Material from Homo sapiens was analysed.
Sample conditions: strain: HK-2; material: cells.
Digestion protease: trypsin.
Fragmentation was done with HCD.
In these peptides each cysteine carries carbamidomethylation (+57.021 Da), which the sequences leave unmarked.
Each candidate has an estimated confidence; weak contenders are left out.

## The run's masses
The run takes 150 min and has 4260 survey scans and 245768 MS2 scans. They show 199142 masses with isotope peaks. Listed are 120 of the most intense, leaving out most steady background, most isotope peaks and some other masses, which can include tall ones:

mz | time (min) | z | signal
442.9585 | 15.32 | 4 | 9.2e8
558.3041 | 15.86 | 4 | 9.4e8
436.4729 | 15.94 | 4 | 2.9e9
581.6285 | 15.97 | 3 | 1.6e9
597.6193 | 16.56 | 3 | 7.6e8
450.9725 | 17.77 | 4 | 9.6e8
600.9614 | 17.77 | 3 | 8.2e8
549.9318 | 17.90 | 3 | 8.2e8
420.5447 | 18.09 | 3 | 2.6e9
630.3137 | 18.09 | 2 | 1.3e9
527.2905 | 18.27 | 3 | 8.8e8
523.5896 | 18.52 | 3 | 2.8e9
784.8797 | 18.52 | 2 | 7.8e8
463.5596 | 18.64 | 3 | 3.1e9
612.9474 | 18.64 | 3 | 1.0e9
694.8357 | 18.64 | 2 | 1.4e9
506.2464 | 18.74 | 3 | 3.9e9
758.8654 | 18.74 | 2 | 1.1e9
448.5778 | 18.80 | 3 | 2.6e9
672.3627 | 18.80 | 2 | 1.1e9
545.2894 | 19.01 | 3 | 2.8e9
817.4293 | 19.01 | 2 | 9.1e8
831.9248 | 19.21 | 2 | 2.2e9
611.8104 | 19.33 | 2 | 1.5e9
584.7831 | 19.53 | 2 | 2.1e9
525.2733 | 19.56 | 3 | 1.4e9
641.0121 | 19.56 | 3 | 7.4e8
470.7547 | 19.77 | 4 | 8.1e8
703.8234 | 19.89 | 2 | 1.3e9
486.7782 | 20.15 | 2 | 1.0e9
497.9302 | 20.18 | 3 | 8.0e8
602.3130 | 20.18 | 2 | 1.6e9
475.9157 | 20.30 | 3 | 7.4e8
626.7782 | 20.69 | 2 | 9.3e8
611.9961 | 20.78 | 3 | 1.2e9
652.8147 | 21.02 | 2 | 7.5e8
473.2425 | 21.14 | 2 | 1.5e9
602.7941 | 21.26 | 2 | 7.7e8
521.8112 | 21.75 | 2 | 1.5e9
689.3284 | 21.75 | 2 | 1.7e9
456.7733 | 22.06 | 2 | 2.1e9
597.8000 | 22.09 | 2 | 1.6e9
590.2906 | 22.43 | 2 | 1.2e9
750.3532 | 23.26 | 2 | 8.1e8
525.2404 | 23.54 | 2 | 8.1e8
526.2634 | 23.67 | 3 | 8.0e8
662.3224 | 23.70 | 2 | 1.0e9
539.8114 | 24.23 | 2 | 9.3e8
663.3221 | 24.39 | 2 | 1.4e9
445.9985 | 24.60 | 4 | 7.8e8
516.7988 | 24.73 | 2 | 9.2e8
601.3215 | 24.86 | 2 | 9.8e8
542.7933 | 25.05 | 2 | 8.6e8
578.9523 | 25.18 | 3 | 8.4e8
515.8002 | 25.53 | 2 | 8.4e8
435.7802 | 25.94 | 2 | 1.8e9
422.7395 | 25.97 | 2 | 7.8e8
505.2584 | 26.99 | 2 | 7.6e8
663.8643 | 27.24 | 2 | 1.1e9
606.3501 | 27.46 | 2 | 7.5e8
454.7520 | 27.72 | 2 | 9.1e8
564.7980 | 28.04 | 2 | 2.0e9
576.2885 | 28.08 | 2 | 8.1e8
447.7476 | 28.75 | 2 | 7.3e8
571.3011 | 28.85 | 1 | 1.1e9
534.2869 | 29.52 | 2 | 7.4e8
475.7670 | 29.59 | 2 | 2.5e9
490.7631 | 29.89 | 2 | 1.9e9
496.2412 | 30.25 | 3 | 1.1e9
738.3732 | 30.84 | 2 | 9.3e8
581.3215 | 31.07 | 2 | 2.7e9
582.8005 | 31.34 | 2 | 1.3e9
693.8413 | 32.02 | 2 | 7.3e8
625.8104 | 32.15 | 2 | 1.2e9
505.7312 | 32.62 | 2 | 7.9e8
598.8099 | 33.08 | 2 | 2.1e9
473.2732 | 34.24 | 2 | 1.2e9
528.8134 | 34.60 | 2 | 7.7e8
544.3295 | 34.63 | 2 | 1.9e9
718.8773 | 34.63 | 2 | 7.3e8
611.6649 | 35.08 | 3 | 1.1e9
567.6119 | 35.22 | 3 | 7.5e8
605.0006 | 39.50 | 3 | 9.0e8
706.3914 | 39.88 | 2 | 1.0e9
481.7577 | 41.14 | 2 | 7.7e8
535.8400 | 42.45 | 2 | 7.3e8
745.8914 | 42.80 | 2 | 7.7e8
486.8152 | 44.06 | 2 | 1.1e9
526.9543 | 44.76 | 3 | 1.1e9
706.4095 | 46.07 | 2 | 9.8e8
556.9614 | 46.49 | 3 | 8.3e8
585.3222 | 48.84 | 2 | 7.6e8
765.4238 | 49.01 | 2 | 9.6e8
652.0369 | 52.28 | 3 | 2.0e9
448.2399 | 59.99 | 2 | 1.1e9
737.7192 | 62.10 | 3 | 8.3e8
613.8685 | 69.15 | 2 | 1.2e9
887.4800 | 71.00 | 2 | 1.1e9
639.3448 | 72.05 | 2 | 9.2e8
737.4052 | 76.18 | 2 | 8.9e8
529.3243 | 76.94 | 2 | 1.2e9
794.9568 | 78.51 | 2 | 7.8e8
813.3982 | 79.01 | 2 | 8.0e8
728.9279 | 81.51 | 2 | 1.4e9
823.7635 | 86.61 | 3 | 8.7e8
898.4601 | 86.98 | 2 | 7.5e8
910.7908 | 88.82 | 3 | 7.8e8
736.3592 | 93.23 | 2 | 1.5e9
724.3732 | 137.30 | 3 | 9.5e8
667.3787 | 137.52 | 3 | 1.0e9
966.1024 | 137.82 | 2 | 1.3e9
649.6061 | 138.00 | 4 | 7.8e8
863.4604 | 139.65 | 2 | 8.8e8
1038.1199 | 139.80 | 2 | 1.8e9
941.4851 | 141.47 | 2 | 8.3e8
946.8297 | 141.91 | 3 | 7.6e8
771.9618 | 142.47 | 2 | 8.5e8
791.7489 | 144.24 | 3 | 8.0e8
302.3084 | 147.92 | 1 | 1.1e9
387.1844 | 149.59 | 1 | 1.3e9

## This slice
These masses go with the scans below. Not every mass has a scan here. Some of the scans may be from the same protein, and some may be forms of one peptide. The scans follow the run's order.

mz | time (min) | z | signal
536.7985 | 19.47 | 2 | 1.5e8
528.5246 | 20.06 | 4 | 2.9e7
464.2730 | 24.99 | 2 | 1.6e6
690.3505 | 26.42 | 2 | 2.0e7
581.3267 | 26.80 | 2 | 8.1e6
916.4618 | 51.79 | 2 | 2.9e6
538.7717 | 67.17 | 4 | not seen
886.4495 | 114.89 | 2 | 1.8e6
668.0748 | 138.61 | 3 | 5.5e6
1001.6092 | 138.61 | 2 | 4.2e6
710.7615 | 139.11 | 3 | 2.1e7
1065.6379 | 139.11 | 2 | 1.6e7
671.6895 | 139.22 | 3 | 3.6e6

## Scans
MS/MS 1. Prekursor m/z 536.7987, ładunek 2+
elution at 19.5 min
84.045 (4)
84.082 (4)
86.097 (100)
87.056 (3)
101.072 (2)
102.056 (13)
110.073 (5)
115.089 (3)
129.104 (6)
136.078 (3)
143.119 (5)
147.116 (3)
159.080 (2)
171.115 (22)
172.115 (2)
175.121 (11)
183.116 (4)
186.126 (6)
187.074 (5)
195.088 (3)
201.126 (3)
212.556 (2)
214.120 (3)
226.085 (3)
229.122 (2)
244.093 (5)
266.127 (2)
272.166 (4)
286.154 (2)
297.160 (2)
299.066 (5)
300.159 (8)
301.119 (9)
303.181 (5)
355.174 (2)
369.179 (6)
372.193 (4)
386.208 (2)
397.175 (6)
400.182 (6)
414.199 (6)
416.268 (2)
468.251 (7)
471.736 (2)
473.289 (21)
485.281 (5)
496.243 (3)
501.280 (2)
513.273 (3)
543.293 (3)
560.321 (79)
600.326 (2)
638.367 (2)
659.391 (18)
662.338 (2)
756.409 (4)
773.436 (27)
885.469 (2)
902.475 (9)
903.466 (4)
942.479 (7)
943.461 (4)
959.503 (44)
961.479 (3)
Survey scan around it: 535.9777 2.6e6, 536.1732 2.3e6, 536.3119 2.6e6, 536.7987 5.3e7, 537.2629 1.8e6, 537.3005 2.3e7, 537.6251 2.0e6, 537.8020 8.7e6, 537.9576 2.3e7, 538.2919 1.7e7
Peptide matches:
* IGENVSGLQR - 99%
From: Coactosin-like protein (COTL1, Q14019)
Annotated peaks: 86.097 -> immonium L/I, 560.321 -> y5, 959.503 -> y9, 773.436 -> y7, 171.115 -> b2, 473.289 -> y4, 659.391 -> y6, 102.056 -> immonium E, 175.121 -> y1, 902.475 -> y8, 301.119 -> int. GEN, 300.159 -> b3, 942.479 -> y9-NH3, 414.199 -> b4, 186.126 -> int. NV-CO, 397.175 -> b4-NH3, 187.074 -> int. GE, 143.119 -> a2, 485.281 -> a5, 303.181 -> y2, 84.045 -> immonium E-H2O, 756.409 -> y7-NH3, 272.166 -> a3, 543.293 -> y5-NH3, 214.120 -> int. NV, 87.056 -> immonium N, 513.273 -> b5, 496.243 -> b5-NH3, 286.154 -> y2-NH3, 416.268 -> y3, 101.072 -> immonium Q, 159.080 -> int. GE-CO, 471.736 -> y9-NH3²⁺, 386.208 -> a4

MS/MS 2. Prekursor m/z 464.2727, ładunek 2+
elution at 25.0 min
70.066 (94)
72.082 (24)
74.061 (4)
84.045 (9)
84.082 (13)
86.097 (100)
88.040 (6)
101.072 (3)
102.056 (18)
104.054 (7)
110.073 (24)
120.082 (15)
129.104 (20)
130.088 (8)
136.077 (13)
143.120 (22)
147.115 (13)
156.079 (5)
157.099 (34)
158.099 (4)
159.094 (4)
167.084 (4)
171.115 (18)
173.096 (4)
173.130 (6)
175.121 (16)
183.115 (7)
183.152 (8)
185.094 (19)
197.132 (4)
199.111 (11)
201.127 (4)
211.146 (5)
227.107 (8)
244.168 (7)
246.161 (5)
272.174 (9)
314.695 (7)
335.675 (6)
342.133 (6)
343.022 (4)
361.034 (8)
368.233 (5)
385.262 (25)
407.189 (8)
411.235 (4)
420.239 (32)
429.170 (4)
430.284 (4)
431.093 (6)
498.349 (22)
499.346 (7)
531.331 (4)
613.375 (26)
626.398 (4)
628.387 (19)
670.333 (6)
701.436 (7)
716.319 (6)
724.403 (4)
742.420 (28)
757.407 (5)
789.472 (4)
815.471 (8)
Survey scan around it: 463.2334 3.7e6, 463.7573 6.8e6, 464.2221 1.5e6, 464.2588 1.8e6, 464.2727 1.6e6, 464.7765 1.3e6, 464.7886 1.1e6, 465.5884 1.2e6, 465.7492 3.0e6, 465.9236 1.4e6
Peptide matches:
* GLEPTALAR - 85%
From: Immunity-related GTPase family Q protein (IRGQ, Q8WZA9)
Annotated peaks: 86.097 -> immonium L/I, 70.066 -> immonium P, 143.120 -> a2, 628.387 -> y6, 171.115 -> b2, 102.056 -> immonium E, 175.121 -> y1, 84.045 -> immonium E-H2O, 314.695 -> y6²⁺, 246.161 -> y2, 531.331 -> y5, 74.061 -> immonium T, 430.284 -> y4

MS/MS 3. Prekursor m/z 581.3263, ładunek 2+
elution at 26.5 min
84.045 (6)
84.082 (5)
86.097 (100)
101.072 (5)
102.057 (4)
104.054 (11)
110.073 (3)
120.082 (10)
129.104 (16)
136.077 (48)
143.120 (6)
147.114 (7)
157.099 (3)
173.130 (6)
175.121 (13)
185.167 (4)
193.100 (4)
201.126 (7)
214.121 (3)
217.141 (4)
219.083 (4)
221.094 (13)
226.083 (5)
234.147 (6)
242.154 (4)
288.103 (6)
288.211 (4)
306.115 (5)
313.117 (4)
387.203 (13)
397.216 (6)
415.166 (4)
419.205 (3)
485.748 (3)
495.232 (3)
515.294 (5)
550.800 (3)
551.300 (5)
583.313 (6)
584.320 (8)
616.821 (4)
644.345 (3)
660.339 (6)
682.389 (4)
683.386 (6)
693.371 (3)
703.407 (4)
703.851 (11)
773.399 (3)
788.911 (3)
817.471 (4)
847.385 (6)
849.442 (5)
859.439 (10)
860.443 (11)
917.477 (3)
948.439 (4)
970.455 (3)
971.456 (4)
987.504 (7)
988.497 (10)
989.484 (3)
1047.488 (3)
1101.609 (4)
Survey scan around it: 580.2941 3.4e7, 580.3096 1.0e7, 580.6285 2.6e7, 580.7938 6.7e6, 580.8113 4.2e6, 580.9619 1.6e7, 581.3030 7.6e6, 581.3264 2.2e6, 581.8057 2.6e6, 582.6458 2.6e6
Peptide matches:
* GVGVGVVVTSCK - 55%
From: Nucleotide triphosphate diphosphatase NUDT15 (NUDT15, Q9NV35), if the peptide is right
Annotated peaks: 129.104 -> a2, 147.114 -> y1, 849.442 -> y8, 84.082 -> immonium K-NH3, 214.121 -> b3, 495.232 -> y4, 693.371 -> y6, 157.099 -> b2

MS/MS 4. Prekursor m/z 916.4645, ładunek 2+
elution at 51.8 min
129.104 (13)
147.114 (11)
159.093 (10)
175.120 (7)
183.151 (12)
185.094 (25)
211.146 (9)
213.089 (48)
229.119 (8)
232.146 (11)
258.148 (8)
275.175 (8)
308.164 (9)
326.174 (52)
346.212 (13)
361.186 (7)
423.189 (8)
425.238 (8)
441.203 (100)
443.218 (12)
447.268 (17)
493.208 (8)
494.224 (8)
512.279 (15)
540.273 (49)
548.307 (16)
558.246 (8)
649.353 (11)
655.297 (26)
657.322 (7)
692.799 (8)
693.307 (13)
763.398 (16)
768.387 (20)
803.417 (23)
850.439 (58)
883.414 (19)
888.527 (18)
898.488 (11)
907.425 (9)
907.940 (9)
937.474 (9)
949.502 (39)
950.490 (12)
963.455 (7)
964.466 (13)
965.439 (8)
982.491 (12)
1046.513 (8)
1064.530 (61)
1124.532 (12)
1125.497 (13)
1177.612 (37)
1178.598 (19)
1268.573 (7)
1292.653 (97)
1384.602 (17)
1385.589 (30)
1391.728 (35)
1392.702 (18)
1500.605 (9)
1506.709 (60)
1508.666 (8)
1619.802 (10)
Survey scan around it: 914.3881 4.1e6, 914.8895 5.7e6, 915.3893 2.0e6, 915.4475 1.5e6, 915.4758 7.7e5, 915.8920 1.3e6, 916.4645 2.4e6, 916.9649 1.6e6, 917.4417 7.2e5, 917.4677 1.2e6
Peptide matches:
* DPIDVDLDVSNTTTAQK - 99%
From: Isoform PML-11 of Protein PML (PML, P29590-11)
Annotated peaks: 441.203 -> b4, 1292.653 -> y12, 1064.530 -> y10, 1506.709 -> y14, 850.439 -> y8, 326.174 -> b3, 540.273 -> b5, 213.089 -> b2, 949.502 -> y9, 1177.612 -> y11, 1391.728 -> y13, 655.297 -> b6, 185.094 -> a2, 768.387 -> b7, 883.414 -> b8, 447.268 -> y4, 763.398 -> y7, 548.307 -> y5, 512.279 -> a5, 129.104 -> y1-H2O, 346.212 -> y3, 964.466 -> b9-H2O, 443.218 -> int. IDVD, 183.151 -> int. PI-CO, 982.491 -> b9, 147.114 -> y1, 649.353 -> y6, 1619.802 -> y15, 308.164 -> b3-H2O, 907.940 -> prec-NH3²⁺, 211.146 -> int. PI, 229.119 -> int. ID, 423.189 -> b4-H2O, 1046.513 -> y10-H2O, 275.175 -> y2, 258.148 -> y2-NH3

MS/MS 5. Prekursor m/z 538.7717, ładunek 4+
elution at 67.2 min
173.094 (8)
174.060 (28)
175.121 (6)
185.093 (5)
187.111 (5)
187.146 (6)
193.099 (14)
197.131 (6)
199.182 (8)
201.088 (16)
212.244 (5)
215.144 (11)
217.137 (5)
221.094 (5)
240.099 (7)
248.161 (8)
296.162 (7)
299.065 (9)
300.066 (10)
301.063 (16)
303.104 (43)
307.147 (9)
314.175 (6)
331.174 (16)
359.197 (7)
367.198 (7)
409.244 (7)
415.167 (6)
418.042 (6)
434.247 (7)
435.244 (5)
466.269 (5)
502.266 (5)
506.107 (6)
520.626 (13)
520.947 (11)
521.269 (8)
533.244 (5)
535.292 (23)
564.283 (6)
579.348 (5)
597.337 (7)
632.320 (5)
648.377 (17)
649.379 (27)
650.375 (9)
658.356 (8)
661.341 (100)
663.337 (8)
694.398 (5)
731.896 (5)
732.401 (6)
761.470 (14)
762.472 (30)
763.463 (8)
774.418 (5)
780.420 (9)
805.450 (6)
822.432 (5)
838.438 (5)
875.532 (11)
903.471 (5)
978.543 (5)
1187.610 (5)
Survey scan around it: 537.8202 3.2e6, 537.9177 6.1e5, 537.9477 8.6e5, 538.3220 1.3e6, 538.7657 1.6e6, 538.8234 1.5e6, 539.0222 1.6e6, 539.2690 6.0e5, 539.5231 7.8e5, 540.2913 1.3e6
Peptide matches:
* EQGYDPFKEDLNHLVGYK - 90%
From: Nucleotide triphosphate diphosphatase NUDT15 (NUDT15, Q9NV35)
Annotated peaks: 780.420 -> y13²⁺, 521.269 -> y9-NH3²⁺, 658.356 -> y11²⁺, 240.099 -> b2-H2O, 367.198 -> y3, 732.401 -> y12²⁺+i, 632.320 -> y16³⁺, 1187.610 -> y10, 466.269 -> y4, 579.348 -> y5, 731.896 -> y12²⁺

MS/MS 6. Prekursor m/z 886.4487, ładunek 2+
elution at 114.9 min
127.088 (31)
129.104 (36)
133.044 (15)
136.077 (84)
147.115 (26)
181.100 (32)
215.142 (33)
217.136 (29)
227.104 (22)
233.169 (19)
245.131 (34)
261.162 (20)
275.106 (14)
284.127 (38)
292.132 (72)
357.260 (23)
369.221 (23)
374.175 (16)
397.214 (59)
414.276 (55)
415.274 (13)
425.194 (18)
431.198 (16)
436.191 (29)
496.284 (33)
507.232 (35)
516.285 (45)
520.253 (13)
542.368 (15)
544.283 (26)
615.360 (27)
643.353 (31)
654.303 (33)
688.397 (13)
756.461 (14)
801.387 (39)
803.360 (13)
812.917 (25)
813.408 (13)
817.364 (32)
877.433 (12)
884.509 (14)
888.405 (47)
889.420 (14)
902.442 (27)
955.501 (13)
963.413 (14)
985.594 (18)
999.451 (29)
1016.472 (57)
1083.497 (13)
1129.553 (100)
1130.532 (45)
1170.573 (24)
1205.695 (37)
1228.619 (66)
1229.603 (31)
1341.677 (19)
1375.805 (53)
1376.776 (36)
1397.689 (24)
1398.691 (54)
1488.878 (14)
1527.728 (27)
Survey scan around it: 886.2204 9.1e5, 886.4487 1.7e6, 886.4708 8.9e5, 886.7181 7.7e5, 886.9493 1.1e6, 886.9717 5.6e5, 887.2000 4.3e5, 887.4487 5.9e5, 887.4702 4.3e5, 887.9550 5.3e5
Peptide matches:
* FPEGLVIQAYFACEK - 99%
From: UV excision repair protein RAD23 homolog B (RAD23B, P54727)
Annotated peaks: 1129.553 -> y9, 136.077 -> immonium Y, 1228.619 -> y10, 397.214 -> int. PEGL, 1016.472 -> y8, 888.405 -> y7, 516.285 -> a5, 284.127 -> int. PEG, 129.104 -> y1-H2O, 507.232 -> y4, 245.131 -> b2, 496.284 -> int. PEGLV, 654.303 -> y5, 817.364 -> y6, 643.353 -> b6, 436.191 -> y3, 217.136 -> a2, 615.360 -> a6, 147.115 -> y1, 544.283 -> b5, 812.917 -> y14²⁺, 431.198 -> b4, 374.175 -> b3, 133.044 -> immonium C(cam), 884.509 -> b8

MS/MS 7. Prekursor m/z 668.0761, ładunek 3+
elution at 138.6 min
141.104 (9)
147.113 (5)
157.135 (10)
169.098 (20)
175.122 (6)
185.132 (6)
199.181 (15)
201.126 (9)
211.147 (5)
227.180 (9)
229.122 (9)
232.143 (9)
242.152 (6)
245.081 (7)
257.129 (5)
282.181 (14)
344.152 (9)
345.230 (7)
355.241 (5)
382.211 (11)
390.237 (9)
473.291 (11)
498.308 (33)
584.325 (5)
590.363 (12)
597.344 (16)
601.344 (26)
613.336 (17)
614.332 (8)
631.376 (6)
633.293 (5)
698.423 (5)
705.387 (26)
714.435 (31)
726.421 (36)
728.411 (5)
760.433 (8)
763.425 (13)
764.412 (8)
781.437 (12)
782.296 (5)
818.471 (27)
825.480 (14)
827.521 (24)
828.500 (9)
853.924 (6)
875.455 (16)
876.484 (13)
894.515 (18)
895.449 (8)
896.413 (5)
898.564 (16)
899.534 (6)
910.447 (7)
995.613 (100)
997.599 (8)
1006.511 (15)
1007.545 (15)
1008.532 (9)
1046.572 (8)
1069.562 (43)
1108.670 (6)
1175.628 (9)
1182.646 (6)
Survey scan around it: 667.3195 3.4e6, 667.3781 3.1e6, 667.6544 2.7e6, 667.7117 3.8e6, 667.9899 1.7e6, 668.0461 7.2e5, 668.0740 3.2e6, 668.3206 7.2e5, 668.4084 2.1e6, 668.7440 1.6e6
Peptide matches:
* IIQQNPSLLPALLQQIGR - 99%
From: UV excision repair protein RAD23 homolog B (RAD23B, P54727)
Annotated peaks: 995.613 -> y9, 498.308 -> y9²⁺, 714.435 -> y6, 601.344 -> y5, 827.521 -> y7, 894.515 -> b8, 597.344 -> b5, 898.564 -> y8, 199.181 -> a2, 763.425 -> b7-H2O, 781.437 -> b7, 473.291 -> y4, 227.180 -> b2, 232.143 -> y2, 764.412 -> b7-NH3, 345.230 -> y3, 175.122 -> y1, 355.241 -> b3, 584.325 -> y5-NH3

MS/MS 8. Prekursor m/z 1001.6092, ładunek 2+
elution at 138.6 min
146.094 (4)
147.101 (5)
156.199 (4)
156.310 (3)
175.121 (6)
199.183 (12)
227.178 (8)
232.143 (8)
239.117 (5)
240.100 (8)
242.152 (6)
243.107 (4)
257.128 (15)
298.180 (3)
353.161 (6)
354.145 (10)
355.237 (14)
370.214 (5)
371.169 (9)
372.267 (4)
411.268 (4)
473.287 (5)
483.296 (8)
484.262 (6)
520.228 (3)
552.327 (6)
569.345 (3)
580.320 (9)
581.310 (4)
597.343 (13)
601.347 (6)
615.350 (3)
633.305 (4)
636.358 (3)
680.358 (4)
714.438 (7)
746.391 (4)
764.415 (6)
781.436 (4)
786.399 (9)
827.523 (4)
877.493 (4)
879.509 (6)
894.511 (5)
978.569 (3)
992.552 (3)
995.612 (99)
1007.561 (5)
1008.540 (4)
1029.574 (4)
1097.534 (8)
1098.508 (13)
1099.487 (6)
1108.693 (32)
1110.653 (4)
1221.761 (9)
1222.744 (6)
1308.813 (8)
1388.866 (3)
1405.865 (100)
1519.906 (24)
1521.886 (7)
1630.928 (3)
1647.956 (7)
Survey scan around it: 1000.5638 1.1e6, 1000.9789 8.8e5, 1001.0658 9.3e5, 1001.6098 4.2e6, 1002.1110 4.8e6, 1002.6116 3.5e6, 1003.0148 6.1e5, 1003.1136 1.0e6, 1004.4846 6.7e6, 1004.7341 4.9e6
The same neutral mass as scan 7, at another charge and at about the same time. Recurring here: that scan's b8, y1, y2, y4, y5, y6, y7 and y9.
Peptide matches:
* IIQQNPSLLPALLQQIGR - 99%
From: UV excision repair protein RAD23 homolog B (RAD23B, P54727)
Annotated peaks: 1405.865 -> y13, 995.612 -> y9, 1108.693 -> y10, 1519.906 -> y14, 257.128 -> int. QQ, 355.237 -> b3, 597.343 -> b5, 199.183 -> a2, 371.169 -> int. QQN, 580.320 -> b5-NH3, 227.178 -> b2, 1308.813 -> y12, 483.296 -> b4, 232.143 -> y2, 1647.956 -> y15, 714.438 -> y6, 601.347 -> y5, 879.509 -> y16-H2O²⁺, 175.121 -> y1, 242.152 -> int. IQ, 894.511 -> b8, 370.214 -> int. IQQ, 473.287 -> y4, 781.436 -> b7, 827.523 -> y7, 877.493 -> b8-NH3, 298.180 -> int. PSL, 569.345 -> a5, 1630.928 -> y15-NH3

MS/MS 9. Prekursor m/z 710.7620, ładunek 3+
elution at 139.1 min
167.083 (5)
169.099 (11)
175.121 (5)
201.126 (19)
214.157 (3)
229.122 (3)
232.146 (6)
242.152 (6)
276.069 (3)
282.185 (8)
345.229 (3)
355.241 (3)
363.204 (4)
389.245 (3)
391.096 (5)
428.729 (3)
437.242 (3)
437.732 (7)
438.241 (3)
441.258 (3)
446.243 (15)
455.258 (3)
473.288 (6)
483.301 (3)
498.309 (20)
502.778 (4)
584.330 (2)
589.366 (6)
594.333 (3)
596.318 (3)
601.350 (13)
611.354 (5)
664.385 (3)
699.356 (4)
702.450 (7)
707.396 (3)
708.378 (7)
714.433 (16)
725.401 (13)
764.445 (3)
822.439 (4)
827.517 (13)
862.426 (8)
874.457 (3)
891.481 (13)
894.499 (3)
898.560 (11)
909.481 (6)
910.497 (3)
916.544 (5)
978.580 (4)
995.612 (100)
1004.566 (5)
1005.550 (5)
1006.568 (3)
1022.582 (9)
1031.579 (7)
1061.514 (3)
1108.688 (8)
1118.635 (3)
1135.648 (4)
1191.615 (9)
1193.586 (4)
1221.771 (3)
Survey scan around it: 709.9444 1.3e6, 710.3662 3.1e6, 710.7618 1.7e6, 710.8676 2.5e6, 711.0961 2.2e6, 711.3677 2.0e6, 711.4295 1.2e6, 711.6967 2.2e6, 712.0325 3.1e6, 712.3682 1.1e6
Against scan 7, the neutral mass is about 128.06 Da heavier. Recurring here: scan 7's y3, y4, y5, y6, y7, y8, y9 and y9²⁺. Moved by the same mass: scan 7's b2 to 355.241 (b3 here), b3 to 483.301 (b4 here), b5 to 725.401 (b6 here), b7 to 909.481 (b8 here), b8 to 1022.582 (b9 here).
Peptide matches:
* QIIQQNPSLLPALLQQIGR - 99%
From: UV excision repair protein RAD23 homolog B (RAD23B, P54727)
Annotated peaks: 995.612 -> y9, 498.309 -> y9²⁺, 201.126 -> int. SL, 714.433 -> y6, 827.517 -> y7, 601.350 -> y5, 891.481 -> b8-H2O, 725.401 -> b6, 169.099 -> int. PA, 898.560 -> y8, 1022.582 -> b9, 282.185 -> int. LPA, 1108.688 -> y10, 708.378 -> b6-NH3, 473.288 -> y4, 232.146 -> y2, 242.152 -> b2, 909.481 -> b8, 1005.550 -> b9-NH3, 1004.566 -> b9-H2O, 611.354 -> b5, 175.121 -> y1, 978.580 -> y9-NH3, 1135.648 -> b10, 822.439 -> b7, 214.157 -> a2, 707.396 -> b6-H2O, 483.301 -> b4, 594.333 -> b5-NH3, 1221.771 -> y11, 1118.635 -> b10-NH3, 441.258 -> y8-NH3²⁺, 355.241 -> b3, 345.229 -> y3, 584.330 -> y5-NH3

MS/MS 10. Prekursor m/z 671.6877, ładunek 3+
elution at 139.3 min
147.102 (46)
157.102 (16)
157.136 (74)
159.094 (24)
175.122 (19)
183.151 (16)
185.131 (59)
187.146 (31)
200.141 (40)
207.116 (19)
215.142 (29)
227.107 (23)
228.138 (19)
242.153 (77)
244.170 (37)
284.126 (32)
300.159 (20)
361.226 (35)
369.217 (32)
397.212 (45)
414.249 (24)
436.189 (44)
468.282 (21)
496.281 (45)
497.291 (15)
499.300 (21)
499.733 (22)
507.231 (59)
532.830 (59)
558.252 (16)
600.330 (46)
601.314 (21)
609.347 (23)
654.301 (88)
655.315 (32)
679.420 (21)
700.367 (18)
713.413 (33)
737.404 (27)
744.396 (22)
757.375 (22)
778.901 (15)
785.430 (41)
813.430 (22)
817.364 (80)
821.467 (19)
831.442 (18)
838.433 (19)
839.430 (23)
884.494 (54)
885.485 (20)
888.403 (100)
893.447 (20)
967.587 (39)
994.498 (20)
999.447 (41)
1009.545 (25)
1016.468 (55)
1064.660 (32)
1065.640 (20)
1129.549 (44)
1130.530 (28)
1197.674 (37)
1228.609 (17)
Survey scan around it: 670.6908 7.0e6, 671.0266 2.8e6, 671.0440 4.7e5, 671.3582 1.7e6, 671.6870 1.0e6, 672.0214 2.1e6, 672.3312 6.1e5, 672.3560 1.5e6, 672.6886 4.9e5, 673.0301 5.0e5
Compared with scan 6, the neutral mass is about 241.16 Da heavier. The peaks in common include scan 6's y3, y4, y5, y6, y7, y8, y9 and y10. Moved by the same mass: that scan's b5 to 785.430 (b8 here), b6 to 884.494 (b9 here).
Peptide matches:
* ALGFPEGLVIQAYFACEK - 99%
From: UV excision repair protein RAD23 homolog B (RAD23B, P54727)
Annotated peaks: 888.403 -> y7, 654.301 -> y5, 817.364 -> y6, 242.153 -> b3, 157.136 -> a2, 507.231 -> y4, 185.131 -> b2, 1016.468 -> y8, 884.494 -> b9, 496.281 -> int. PEGLV, 397.212 -> int. PEGL, 436.189 -> y3, 1129.549 -> y9, 785.430 -> b8, 999.447 -> y8-NH3, 284.126 -> int. PEG, 499.733 -> y8-H2O²⁺, 300.159 -> int. EGL, 1228.609 -> y10

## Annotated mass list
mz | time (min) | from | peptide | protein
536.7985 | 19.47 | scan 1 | IGENVSGLQR | COTL1
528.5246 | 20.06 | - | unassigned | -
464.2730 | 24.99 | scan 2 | GLEPTALAR | IRGQ
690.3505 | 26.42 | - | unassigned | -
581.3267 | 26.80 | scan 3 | GVGVGVVVTSCK (uncertain) | NUDT15, if the peptide is right
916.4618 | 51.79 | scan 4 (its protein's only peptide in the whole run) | DPIDVDLDVSNTTTAQK | PML (rests on one peptide)
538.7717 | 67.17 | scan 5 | EQGYDPFKEDLNHLVGYK | NUDT15
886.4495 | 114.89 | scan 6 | FPEGLVIQAYFACEK | RAD23B
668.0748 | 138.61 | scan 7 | IIQQNPSLLPALLQQIGR | RAD23B
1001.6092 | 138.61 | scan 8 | IIQQNPSLLPALLQQIGR | RAD23B
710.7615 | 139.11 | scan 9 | QIIQQNPSLLPALLQQIGR | RAD23B
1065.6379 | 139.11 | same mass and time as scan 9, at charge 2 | QIIQQNPSLLPALLQQIGR | RAD23B
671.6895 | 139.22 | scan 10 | ALGFPEGLVIQAYFACEK | RAD23B

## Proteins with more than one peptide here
- Scans 6, 7, 8, 9 and 10: 4 peptides of UV excision repair protein RAD23 homolog B (RAD23B, P54727). These scans cover residues 290-308 and 375-392 of its 409 residues.